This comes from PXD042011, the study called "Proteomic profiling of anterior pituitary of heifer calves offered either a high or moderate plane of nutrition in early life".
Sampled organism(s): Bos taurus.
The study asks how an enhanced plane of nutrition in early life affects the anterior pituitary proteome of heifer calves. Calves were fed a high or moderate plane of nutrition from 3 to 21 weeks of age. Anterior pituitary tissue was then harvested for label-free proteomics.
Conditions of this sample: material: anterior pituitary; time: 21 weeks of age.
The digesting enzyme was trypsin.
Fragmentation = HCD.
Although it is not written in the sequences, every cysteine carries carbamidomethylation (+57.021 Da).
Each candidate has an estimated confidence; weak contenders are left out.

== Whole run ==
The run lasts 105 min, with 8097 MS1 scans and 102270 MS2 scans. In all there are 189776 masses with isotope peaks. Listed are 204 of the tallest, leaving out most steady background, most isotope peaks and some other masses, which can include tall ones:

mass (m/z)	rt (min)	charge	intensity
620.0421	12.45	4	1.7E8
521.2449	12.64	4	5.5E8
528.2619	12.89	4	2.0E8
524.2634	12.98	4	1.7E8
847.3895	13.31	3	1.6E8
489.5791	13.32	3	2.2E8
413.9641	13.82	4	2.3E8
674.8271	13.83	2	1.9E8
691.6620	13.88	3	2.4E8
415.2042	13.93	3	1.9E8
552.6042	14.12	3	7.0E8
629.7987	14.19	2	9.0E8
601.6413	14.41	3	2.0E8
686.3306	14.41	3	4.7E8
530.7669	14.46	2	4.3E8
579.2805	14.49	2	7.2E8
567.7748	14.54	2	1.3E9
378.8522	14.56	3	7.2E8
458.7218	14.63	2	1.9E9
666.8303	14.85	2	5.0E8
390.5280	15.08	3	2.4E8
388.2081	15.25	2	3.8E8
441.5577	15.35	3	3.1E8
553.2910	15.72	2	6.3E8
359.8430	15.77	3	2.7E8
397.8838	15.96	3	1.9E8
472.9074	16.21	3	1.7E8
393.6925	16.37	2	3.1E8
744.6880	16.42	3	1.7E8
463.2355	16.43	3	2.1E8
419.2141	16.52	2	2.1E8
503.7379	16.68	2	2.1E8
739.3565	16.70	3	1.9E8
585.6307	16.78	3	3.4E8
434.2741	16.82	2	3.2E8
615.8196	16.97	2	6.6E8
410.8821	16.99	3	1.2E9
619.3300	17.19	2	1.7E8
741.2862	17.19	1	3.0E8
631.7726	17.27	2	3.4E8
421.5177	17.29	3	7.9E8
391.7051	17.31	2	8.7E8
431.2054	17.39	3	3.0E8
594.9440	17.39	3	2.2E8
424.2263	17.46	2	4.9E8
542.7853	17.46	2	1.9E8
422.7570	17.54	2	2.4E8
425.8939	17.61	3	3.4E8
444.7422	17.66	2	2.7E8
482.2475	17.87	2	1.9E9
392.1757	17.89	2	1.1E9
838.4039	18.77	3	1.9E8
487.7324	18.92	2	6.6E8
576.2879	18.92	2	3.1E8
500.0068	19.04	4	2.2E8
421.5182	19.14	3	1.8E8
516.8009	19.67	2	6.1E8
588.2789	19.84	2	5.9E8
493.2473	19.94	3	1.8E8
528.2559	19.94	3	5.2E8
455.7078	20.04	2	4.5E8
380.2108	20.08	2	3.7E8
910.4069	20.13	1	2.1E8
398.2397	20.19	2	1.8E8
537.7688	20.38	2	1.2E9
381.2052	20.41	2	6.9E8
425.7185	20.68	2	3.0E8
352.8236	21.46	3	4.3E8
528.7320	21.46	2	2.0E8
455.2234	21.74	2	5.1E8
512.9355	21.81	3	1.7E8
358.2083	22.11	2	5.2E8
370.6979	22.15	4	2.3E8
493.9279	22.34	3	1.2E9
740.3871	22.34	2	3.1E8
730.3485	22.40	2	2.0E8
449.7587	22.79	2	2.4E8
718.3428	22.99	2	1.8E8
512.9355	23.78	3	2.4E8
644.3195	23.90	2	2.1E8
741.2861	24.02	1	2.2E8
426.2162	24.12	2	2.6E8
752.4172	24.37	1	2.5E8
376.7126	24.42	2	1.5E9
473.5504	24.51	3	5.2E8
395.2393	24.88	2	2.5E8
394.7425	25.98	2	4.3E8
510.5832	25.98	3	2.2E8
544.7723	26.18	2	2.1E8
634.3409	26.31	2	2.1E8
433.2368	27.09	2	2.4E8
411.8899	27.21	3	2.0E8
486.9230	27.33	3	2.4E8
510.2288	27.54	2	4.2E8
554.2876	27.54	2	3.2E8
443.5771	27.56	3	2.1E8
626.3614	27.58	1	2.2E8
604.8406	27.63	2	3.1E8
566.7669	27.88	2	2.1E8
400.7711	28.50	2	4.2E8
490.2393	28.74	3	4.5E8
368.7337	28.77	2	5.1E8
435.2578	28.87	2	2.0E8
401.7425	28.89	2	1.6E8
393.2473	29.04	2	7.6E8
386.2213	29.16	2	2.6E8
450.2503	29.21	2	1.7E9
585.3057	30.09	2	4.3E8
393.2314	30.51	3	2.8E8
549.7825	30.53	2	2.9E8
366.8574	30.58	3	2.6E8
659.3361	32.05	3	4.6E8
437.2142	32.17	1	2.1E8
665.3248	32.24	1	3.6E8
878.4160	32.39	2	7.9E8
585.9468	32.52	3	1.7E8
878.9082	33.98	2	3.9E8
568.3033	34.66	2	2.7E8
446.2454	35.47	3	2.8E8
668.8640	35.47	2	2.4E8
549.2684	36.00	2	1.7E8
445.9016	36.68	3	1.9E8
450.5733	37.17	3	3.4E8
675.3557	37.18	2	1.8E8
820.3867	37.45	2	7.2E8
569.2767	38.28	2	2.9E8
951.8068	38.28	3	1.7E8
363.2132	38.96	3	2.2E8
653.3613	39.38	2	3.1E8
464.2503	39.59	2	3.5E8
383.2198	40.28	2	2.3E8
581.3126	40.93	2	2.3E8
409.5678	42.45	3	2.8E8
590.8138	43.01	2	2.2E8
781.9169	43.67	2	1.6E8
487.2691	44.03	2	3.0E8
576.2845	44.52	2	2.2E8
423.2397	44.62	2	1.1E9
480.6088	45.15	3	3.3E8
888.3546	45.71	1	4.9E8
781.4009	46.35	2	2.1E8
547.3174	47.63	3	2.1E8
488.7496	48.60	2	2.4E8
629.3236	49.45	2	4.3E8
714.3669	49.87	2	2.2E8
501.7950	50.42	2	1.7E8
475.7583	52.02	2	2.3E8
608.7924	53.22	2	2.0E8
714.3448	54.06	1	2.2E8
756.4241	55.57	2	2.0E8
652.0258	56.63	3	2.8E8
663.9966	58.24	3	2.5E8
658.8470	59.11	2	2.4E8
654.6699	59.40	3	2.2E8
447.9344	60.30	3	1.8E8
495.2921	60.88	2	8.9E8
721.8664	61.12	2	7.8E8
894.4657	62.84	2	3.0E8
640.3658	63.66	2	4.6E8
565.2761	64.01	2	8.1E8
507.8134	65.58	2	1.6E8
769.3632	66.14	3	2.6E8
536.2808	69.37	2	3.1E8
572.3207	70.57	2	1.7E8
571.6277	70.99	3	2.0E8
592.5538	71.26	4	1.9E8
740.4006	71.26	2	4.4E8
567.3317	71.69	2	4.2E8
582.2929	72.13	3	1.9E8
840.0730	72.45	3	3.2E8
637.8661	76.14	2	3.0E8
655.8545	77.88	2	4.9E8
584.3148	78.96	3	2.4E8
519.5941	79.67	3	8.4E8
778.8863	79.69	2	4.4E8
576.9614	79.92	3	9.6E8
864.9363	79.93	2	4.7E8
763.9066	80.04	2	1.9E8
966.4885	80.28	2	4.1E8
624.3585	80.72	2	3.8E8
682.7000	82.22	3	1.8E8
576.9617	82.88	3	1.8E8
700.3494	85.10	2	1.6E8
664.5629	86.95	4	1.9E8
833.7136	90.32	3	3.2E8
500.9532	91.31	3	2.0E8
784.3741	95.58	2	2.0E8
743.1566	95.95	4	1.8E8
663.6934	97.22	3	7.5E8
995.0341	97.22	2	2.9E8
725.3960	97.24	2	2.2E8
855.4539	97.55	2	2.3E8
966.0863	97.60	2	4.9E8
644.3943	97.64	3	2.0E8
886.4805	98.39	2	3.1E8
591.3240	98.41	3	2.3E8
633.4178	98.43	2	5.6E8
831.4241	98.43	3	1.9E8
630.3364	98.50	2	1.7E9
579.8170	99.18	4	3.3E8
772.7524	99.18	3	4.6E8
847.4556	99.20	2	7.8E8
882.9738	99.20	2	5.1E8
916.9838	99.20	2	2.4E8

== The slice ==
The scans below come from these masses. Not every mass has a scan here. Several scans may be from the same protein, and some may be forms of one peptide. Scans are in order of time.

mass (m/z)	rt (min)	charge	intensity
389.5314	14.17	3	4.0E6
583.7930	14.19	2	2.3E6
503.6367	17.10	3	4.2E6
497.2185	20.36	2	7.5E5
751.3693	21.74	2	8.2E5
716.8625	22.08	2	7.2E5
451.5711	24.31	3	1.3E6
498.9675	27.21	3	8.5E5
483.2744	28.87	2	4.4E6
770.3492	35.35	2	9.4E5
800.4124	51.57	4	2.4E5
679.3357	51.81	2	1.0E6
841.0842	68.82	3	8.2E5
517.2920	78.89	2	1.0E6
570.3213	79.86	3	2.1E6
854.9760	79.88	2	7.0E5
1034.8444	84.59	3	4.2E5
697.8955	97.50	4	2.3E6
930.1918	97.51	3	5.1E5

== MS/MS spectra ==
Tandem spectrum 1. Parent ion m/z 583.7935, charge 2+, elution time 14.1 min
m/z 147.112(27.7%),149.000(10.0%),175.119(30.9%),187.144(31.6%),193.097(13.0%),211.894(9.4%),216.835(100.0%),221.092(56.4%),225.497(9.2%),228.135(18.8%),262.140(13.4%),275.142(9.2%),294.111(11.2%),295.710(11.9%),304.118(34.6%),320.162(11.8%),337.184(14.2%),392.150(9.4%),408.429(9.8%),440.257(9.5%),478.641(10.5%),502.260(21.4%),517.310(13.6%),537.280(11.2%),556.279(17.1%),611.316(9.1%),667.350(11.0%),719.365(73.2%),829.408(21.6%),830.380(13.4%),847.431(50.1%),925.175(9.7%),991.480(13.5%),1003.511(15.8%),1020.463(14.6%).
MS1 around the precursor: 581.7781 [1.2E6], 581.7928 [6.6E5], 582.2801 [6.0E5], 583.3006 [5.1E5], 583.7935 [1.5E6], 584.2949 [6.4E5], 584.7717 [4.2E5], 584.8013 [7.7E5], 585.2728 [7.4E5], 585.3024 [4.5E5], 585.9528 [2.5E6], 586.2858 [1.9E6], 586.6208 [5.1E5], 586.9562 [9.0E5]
Peak identities: 147.112: y1; 193.097: a2; 221.092: b2; 228.135: int. VQ; 262.140: y2; 320.162: b3; 502.260: y9 2+; 517.310: y4; 719.365: y6; 829.408: y7-H2O; 847.431: y7; 1003.511: y9; 1020.463: b9
Putative peptide: YGVQSDRVDK
Confidence: firm
Protein: Src substrate cortactin (CTTN, Q1RMR3)

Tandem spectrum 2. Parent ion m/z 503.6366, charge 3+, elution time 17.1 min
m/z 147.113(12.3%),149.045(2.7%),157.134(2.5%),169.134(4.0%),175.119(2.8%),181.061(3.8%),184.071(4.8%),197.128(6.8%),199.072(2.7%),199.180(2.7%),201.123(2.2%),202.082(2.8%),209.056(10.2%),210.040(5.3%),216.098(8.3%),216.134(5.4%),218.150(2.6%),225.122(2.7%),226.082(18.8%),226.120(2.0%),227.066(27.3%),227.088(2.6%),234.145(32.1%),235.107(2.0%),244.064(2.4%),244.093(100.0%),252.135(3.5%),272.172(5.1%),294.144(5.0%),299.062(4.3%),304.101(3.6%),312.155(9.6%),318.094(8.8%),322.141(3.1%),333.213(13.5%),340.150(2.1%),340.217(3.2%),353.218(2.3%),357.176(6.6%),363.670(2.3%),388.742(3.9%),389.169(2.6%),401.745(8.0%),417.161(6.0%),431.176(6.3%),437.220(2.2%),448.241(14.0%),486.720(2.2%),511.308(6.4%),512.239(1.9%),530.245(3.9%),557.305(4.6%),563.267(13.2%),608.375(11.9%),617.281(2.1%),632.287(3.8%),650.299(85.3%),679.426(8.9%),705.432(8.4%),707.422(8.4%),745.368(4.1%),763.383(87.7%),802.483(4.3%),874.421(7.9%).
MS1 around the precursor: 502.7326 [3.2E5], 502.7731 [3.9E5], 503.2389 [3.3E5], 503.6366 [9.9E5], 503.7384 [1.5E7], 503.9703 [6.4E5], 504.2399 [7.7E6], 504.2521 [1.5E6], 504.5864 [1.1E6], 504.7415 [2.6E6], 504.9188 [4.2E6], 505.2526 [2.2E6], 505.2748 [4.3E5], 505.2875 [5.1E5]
Peak identities: 147.113: y1; 201.123: y2-NH3; 218.150: y2; 353.218: y7 2+; 401.745: y8 2+; 608.375: y6; 679.426: a6; 705.432: y7; 707.422: b6; 802.483: y8
Putative peptide: RPEKPVPPPPPVAK
Confidence: good
Protein: CD2-associated protein (CD2AP, A0A3Q1N369)
Probably mixed in: DQLSDDVSK, charge 2, m/z 503.74; its peaks: 234.145: y2; 244.093: b2; 333.213: y3; 357.176: b3; 448.241: y4; 563.267: y5; 650.299: y6; 763.383: y7

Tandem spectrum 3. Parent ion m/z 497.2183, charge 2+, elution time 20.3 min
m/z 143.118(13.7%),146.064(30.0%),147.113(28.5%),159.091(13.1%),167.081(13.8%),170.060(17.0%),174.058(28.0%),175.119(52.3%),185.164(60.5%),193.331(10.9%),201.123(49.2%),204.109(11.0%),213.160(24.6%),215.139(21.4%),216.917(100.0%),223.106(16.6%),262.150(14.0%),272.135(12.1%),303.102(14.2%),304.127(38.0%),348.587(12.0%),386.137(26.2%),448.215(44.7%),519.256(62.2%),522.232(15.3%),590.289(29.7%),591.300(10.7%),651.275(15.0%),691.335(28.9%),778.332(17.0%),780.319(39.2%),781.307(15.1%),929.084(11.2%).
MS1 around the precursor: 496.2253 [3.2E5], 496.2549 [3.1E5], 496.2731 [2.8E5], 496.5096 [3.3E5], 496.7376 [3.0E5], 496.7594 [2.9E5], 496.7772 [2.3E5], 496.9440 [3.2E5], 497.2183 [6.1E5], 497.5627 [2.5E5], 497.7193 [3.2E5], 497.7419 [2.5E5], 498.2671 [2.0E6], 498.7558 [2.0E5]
Peak identities: 146.064: a1; 174.058: b1; 175.119: y1; 303.102: b2; 386.137: b3-H2O; 448.215: y4; 519.256: y5; 590.289: y6; 691.335: y7
Putative peptide: (+42.01)-METAAGSER
Confidence: firm
Protein: Transmembrane protein 163 (TMEM163, A6QQX9)

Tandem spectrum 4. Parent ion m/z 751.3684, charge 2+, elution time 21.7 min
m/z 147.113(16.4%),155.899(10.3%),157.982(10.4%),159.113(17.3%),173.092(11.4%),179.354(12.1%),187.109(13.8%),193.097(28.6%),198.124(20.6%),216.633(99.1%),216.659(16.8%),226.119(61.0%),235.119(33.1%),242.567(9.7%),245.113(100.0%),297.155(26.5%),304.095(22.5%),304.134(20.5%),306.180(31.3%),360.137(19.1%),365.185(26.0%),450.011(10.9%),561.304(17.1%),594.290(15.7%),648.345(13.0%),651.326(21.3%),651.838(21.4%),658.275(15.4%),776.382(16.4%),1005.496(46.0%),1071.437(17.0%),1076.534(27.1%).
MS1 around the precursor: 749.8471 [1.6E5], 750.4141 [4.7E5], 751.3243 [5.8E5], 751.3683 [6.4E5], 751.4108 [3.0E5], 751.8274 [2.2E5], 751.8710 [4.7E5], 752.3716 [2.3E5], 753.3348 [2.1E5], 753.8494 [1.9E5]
Peak identities: 147.113: y1; 173.092: a2; 297.155: int. APQ; 365.185: y3; 561.304: y5; 594.290: y11-NH3 2+; 648.345: y6; 651.326: y12 2+; 776.382: y7; 1005.496: y9; 1076.534: y10
Putative peptide: EAPQATQQSPVSMK
Confidence: firm
Protein: MYB binding protein 1a (MYBBP1A, E1BKX3)

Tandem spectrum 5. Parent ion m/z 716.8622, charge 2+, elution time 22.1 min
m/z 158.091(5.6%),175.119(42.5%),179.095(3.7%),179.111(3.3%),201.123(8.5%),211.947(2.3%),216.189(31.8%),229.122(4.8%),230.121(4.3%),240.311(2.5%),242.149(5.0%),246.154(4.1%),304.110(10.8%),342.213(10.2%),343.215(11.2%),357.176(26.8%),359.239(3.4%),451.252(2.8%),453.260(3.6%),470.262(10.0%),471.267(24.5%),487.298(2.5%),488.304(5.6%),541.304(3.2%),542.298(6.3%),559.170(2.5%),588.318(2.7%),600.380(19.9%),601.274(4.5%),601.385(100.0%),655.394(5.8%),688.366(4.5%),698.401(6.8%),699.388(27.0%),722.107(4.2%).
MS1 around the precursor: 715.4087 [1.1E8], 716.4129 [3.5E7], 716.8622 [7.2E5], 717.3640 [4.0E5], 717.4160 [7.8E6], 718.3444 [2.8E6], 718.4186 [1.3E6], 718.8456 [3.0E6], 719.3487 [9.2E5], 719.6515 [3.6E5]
Peak identities: -
Putative peptide: no peptide assigned

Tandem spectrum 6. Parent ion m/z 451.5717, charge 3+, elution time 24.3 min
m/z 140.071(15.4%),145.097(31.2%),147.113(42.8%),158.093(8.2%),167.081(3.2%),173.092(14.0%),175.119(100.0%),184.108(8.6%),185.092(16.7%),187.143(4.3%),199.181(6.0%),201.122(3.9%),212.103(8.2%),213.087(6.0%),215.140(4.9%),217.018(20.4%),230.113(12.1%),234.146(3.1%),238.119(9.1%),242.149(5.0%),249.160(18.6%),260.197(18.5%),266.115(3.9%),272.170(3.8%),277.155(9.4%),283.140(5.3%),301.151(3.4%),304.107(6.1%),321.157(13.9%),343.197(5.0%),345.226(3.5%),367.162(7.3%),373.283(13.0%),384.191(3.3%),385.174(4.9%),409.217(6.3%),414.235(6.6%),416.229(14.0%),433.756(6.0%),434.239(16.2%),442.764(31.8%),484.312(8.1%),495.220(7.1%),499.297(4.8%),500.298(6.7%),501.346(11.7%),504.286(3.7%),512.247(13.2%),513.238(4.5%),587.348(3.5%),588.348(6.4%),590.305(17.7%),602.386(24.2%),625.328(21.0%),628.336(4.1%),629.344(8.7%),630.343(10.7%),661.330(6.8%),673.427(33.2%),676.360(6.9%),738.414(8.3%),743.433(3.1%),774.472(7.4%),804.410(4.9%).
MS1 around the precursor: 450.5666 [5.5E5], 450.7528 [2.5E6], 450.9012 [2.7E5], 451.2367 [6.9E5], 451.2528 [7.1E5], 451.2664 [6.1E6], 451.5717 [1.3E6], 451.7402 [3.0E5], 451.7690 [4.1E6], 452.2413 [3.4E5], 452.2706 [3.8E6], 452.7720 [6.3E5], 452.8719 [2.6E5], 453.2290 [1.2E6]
Peak identities: 145.097: a2; 158.093: y1-NH3; 173.092: b2; 175.119: y1; 212.103: b3-H2O; 230.113: b3; 409.217: y3; 504.286: y8 2+; 590.305: y10 2+
Putative peptide: TAGDRVETLYAR as its M+1 isotope
Confidence: speculative
Protein: MYB binding protein 1a (MYBBP1A, E1BKX3), if the peptide is right

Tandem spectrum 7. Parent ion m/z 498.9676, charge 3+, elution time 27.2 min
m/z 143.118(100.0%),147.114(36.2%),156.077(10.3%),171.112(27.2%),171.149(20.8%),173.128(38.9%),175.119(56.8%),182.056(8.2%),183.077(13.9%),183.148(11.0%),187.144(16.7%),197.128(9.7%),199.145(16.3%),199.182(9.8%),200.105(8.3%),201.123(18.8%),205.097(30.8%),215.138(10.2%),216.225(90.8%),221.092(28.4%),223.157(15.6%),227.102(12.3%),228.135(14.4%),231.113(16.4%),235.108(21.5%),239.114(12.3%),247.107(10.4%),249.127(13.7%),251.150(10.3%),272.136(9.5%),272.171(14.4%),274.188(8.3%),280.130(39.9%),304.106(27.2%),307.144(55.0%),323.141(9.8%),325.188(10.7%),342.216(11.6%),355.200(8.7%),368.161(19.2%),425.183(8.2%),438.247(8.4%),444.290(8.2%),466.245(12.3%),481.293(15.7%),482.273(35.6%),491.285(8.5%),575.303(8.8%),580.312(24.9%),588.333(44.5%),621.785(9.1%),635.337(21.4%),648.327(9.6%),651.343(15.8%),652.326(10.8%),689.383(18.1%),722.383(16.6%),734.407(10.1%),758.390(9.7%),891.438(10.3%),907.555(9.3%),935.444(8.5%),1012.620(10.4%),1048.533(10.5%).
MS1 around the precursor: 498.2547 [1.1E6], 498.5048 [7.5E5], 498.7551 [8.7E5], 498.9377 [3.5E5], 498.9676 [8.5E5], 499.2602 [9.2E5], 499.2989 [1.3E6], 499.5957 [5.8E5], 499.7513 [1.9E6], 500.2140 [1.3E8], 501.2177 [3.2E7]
Peak identities: 147.114: y1; 355.200: b3; 491.285: y5; 588.333: y6; 689.383: y7; 907.555: b8; 1012.620: y10
Putative peptide: KPEKPLITPSLGSK
Confidence: good
Protein: CD2-associated protein (CD2AP, A0A3Q1N369)

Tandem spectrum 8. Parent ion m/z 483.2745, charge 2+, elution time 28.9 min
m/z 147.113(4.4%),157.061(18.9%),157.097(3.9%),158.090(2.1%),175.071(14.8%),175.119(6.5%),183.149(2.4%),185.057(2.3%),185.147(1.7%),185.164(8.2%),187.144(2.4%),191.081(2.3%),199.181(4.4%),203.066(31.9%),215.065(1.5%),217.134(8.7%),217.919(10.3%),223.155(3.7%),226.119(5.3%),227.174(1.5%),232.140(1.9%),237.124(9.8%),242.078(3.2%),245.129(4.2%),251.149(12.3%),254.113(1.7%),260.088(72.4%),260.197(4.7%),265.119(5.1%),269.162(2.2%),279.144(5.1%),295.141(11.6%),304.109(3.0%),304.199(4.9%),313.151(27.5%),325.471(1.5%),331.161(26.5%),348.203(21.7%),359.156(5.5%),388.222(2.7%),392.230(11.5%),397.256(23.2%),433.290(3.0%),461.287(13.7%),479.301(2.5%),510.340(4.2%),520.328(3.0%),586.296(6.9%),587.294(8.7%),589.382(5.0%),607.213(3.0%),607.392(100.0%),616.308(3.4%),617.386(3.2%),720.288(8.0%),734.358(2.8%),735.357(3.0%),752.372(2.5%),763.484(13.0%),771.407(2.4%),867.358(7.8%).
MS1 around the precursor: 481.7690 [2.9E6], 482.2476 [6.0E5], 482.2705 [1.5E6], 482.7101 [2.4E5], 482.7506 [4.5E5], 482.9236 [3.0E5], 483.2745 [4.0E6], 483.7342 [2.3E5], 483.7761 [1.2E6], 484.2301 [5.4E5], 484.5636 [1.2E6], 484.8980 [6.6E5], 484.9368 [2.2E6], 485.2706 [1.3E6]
Peak identities: 147.113: y1; 157.097: int. GV; 175.071: a2; 185.057: b2-H2O; 203.066: b2; 223.155: int. IH-CO; 242.078: b3-H2O; 251.149: int. IH; 260.088: b3; 260.197: y2; 304.199: y5 2+; 331.161: a4; 348.203: int. PIH; 359.156: b4; 397.256: y3; 461.287: int. PIHL; 510.340: y4; 607.392: y5; 763.484: y7
Putative peptide: SDGVPIHLK
Confidence: firm
Protein: Cytochrome c oxidase subunit 7A2-like, mitochondrial (COX7A2L, Q3T061)

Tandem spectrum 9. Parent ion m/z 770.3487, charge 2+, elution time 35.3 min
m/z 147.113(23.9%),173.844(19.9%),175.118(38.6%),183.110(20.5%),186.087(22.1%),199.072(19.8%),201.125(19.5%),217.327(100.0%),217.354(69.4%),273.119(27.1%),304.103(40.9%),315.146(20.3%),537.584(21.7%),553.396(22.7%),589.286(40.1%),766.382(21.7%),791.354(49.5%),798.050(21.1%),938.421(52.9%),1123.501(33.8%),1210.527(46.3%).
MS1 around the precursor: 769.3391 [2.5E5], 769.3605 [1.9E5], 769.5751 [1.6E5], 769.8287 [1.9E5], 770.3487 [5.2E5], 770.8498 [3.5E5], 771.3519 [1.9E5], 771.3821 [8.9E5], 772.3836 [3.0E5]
Peak identities: 175.118: y1; 183.110: b2-H2O; 186.087: int. GQ; 201.125: b2; 273.119: y2-NH3; 589.286: y5; 791.354: y7; 938.421: y8; 1123.501: y10; 1210.527: y11
Putative peptide: ISESGQFSDGLEDR
Confidence: firm
Protein: Transmembrane protein 163 (TMEM163, A6QQX9)

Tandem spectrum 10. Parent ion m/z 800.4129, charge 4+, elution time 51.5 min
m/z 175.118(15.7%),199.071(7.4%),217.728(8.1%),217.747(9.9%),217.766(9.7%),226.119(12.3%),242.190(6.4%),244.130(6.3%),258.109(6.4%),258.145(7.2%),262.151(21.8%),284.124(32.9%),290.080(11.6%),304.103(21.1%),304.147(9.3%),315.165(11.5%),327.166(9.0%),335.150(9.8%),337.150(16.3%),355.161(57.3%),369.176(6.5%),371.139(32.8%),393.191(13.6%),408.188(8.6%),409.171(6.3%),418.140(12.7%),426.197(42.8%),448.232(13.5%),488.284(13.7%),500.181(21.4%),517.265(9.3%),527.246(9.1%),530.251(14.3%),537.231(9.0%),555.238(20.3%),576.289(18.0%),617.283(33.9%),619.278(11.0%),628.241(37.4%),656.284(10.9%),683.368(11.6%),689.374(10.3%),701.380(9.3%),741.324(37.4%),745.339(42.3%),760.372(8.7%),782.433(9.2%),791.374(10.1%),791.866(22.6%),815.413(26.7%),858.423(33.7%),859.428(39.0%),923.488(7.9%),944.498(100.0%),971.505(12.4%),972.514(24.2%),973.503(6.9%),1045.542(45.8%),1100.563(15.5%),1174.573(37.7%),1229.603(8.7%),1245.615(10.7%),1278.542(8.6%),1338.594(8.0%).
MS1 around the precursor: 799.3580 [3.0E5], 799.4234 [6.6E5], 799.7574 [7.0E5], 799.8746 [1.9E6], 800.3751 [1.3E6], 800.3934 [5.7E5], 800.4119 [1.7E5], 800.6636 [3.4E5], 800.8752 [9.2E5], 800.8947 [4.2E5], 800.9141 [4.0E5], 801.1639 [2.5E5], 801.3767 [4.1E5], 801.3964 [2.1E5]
Peak identities: -
Putative peptide: unknown

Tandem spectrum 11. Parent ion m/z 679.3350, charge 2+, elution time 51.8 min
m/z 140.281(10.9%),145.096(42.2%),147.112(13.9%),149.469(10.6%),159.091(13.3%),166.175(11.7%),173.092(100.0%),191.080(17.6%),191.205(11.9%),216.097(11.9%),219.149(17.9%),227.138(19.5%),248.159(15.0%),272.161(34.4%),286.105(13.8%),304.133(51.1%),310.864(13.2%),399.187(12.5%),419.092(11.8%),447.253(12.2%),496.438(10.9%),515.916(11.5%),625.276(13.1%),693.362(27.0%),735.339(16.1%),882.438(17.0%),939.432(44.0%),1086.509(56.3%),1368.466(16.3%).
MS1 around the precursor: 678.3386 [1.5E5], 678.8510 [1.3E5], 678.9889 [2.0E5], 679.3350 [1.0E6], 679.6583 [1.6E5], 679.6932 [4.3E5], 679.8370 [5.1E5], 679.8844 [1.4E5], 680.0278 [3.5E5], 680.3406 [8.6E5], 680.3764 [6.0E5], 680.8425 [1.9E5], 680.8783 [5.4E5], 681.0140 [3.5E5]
Peak identities: 145.096: a2; 147.112: y1; 173.092: b2; 248.159: y2; 272.161: b3; 735.339: y6; 882.438: y7; 939.432: y8; 1086.509: y9
Putative peptide: TAVFGFETQETK
Confidence: firm
Protein: Major vault protein (MVP, Q3SYU9)

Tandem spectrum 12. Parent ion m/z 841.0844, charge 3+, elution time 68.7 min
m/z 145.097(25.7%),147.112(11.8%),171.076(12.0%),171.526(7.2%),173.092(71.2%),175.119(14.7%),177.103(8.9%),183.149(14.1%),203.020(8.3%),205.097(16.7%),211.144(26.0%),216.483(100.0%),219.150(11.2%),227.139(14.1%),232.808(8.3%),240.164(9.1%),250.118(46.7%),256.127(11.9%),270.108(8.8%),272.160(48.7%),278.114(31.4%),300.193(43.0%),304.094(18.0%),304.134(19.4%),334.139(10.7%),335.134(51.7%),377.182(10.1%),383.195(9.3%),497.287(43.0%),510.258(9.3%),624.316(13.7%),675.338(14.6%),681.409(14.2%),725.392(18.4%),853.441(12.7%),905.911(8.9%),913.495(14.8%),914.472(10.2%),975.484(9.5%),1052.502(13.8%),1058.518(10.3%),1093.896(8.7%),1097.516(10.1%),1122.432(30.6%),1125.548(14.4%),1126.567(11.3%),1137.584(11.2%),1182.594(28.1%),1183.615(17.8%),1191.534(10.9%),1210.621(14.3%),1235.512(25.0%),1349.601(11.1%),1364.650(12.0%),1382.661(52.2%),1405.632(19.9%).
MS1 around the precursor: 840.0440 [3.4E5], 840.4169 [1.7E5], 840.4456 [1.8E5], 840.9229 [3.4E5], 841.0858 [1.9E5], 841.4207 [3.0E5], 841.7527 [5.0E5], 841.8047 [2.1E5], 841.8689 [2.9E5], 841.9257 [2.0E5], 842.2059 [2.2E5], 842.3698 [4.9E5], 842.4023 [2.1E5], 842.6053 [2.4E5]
Peak identities: 145.097: a2; 173.092: b2; 175.119: y1; 270.108: int. GPD; 272.160: b3; 304.134: int. TMA; 334.139: int. GFE; 497.287: y4; 681.409: y6; 913.495: y8; 1052.502: b20-H2O 2+; 1125.548: b21 2+; 1182.594: y11; 1210.621: y22 2+
Putative peptide: TAVFGFETQETKGPDTMALPQPR
Confidence: good
Protein: Major vault protein (MVP, Q3SYU9)

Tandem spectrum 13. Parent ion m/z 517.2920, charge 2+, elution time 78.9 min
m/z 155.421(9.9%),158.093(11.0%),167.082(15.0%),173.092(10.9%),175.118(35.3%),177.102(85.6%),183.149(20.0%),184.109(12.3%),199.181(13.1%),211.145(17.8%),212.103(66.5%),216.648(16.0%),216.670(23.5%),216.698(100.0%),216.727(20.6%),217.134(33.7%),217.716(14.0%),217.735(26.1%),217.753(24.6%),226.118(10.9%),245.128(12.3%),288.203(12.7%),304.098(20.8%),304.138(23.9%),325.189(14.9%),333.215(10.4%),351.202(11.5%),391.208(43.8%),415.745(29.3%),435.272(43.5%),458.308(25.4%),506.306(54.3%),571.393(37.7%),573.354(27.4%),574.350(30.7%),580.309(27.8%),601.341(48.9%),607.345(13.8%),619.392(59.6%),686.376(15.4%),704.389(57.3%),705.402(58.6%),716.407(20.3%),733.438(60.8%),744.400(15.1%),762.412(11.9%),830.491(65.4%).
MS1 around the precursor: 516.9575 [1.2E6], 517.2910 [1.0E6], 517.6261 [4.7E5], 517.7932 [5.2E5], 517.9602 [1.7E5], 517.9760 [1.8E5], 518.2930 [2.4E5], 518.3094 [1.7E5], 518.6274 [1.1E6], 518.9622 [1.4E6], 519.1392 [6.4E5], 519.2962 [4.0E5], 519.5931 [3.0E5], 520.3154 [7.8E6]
Peak identities: -
Putative peptide: unassigned

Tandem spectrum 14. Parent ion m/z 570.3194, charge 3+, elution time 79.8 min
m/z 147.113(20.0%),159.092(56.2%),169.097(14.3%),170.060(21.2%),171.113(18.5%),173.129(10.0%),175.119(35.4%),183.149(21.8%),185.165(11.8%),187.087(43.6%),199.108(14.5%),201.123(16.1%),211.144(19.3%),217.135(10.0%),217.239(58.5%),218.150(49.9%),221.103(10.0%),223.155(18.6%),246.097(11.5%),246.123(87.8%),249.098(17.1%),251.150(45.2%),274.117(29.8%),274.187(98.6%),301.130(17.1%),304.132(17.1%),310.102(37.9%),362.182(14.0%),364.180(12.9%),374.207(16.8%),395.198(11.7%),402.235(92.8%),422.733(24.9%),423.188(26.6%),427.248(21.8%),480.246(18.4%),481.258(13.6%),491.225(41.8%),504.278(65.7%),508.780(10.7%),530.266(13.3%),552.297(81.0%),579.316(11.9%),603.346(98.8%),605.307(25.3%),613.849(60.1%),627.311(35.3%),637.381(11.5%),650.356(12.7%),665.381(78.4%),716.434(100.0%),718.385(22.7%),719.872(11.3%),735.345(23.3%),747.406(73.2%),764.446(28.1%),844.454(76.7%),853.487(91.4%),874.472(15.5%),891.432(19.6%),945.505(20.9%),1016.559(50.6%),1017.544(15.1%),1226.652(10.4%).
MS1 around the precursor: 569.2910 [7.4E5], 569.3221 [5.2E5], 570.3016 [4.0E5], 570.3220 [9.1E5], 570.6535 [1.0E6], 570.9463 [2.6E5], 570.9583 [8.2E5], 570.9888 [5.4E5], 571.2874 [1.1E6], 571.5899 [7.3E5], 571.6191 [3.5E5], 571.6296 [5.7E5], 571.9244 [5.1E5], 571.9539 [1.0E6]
Peak identities: 147.113: y1; 201.123: y2-NH3; 218.150: y2; 223.155: a2; 251.150: b2; 364.180: b3-H2O; 374.207: y7 2+; 422.733: y8 2+; 480.246: y4; 481.258: b4; 552.297: b5; 579.316: y5; 627.311: int. PPAVFD; 650.356: y6; 665.381: b6; 747.406: y7; 764.446: b7; 844.454: y8; 945.505: y9
Putative peptide: HLMVALVTPPAVFDAK
Confidence: firm
Protein: Annexin A3 (ANXA3, Q3SWX7)

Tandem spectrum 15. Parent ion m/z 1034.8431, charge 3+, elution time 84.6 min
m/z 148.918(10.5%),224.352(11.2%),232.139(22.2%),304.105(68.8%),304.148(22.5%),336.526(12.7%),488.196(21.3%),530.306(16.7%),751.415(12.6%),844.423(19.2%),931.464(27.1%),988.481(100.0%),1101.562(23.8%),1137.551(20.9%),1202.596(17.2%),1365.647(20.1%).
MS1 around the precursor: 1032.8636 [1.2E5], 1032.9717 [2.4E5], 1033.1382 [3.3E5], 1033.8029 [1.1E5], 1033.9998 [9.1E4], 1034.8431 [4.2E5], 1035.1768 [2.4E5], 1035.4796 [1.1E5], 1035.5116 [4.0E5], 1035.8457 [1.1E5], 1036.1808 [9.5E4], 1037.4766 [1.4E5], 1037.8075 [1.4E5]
Peak identities: 232.139: y2; 530.306: y5; 844.423: y8; 931.464: y9; 988.481: y10; 1101.562: y11; 1137.551: b11; 1202.596: y12
Putative peptide: VASGNDHLVMLTVDGDLYTLGSGEQGQLGR
Confidence: good
Protein: Regulator of chromosome condensation (RCC1, A0A3Q1LX10)

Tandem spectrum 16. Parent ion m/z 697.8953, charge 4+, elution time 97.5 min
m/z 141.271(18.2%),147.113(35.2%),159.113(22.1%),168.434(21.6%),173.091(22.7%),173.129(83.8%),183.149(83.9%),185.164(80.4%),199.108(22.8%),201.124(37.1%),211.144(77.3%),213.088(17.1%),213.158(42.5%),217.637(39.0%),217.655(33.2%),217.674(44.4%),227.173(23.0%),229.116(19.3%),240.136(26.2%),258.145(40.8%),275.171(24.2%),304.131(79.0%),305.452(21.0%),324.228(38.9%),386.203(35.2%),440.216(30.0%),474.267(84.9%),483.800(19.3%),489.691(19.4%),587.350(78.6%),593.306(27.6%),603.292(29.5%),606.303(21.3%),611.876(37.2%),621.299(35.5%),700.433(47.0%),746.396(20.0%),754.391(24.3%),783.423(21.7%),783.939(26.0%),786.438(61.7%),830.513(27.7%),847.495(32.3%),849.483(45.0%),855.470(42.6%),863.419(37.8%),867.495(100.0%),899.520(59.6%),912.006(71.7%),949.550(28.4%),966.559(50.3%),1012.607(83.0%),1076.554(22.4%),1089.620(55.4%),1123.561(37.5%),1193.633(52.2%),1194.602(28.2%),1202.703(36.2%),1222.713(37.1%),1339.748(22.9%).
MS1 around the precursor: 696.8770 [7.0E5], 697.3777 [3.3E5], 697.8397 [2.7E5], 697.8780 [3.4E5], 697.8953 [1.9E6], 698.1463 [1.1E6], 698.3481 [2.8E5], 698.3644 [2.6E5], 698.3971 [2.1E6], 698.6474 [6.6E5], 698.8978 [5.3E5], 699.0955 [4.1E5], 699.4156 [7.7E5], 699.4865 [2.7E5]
Peak identities: 147.113: y1; 185.164: a2; 201.124: int. DL-CO; 211.144: b4-NH3 2+; 213.088: int. PD; 213.158: b2; 227.173: int. LL; 229.116: int. DL; 258.145: y2-NH3; 275.171: y2; 324.228: b3-NH3; 386.203: y3-NH3; 440.216: int. PDLN; 474.267: y4; 587.350: y5; 700.433: y6; 783.423: y13 2+; 847.495: y7; 849.483: b8-H2O; 855.470: y15 2+; 867.495: b8; 912.006: y16 2+; 949.550: b9-NH3; 966.559: b9; 1089.620: y9; 1202.703: y10; 1339.748: y11
Putative peptide: VLKPDLNSVLGSPEHLELFLLAQQK
Confidence: firm
Protein: MYB binding protein 1a (MYBBP1A, E1BKX3)

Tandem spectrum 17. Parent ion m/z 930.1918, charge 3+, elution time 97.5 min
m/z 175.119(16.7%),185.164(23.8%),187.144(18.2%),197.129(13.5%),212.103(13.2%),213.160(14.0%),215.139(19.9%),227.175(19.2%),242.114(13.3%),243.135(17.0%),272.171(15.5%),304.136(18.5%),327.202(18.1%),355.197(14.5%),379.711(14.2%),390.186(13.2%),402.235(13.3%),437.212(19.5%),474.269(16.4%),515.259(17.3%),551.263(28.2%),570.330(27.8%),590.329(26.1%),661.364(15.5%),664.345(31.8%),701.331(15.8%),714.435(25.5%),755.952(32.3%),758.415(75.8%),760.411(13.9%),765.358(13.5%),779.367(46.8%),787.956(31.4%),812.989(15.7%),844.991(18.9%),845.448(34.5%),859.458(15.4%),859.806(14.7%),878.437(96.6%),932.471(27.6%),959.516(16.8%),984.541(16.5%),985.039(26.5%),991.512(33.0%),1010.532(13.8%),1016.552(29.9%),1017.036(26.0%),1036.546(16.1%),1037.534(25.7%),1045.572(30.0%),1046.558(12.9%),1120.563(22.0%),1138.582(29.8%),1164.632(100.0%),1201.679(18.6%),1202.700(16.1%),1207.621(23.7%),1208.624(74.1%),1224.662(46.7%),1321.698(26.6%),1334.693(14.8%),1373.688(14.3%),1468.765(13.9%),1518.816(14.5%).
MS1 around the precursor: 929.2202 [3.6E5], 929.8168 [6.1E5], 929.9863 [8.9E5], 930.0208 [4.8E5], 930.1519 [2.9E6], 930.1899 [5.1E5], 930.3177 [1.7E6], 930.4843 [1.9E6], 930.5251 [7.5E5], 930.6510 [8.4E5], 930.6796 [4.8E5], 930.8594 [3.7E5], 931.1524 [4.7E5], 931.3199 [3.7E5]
The same neutral mass as scan 16, in a different charge state and at about the same time. Shared peaks include scan 16's b2, y4 and y10.
Peak identities: 185.164: a2; 213.160: b2; 474.269: y4; 570.330: y5-NH3; 1036.546: b19-NH3 2+; 1202.700: y10; 1224.662: y22 2+
Putative peptide: VLKPDLNSVLGSPEHLELFLLAQQK
Confidence: tentative
Protein: MYB binding protein 1a (MYBBP1A, E1BKX3), if the peptide is right

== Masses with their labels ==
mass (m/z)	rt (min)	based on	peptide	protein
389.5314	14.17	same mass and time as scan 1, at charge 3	YGVQSDRVDK	CTTN
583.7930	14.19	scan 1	YGVQSDRVDK	CTTN
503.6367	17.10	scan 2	RPEKPVPPPPPVAK	CD2AP
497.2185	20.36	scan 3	(+42.01)-METAAGSER	TMEM163
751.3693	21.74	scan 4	EAPQATQQSPVSMK	MYBBP1A
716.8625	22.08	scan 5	unknown	-
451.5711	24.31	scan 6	TAGDRVETLYAR as its M+1 isotope (only a guess)	MYBBP1A, if the peptide is right
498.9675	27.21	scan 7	KPEKPLITPSLGSK	CD2AP
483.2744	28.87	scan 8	SDGVPIHLK	COX7A2L
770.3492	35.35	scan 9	ISESGQFSDGLEDR	TMEM163
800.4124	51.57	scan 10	unknown	-
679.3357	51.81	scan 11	TAVFGFETQETK	MVP
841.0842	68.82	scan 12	TAVFGFETQETKGPDTMALPQPR	MVP
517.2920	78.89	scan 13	unknown	-
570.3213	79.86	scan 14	HLMVALVTPPAVFDAK	ANXA3
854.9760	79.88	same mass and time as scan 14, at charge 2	HLMVALVTPPAVFDAK	ANXA3
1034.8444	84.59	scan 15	VASGNDHLVMLTVDGDLYTLGSGEQGQLGR	RCC1
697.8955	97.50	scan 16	VLKPDLNSVLGSPEHLELFLLAQQK	MYBBP1A
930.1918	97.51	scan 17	VLKPDLNSVLGSPEHLELFLLAQQK (uncertain)	MYBBP1A, if the peptide is right

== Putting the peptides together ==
- Scans 2 and 7: 2 peptides of CD2-associated protein (CD2AP, A0A3Q1N369). These scans cover residues 240-253 and 414-427 of its 637 residues.
- Scans 3 and 9: 2 peptides of Transmembrane protein 163 (TMEM163, A6QQX9). These scans cover residues 1-9 and 52-65 of its 287 residues.
- Scans 4 and 16: 2 peptides of MYB binding protein 1a (MYBBP1A, E1BKX3). These scans cover residues 204-228 and 1172-1185 of its 1353 residues. Scans 6 and 17 may belong here too.
- Scans 11 and 12: 2 peptides of Major vault protein (MVP, Q3SYU9). These scans cover residues 601-623 of its 890 residues.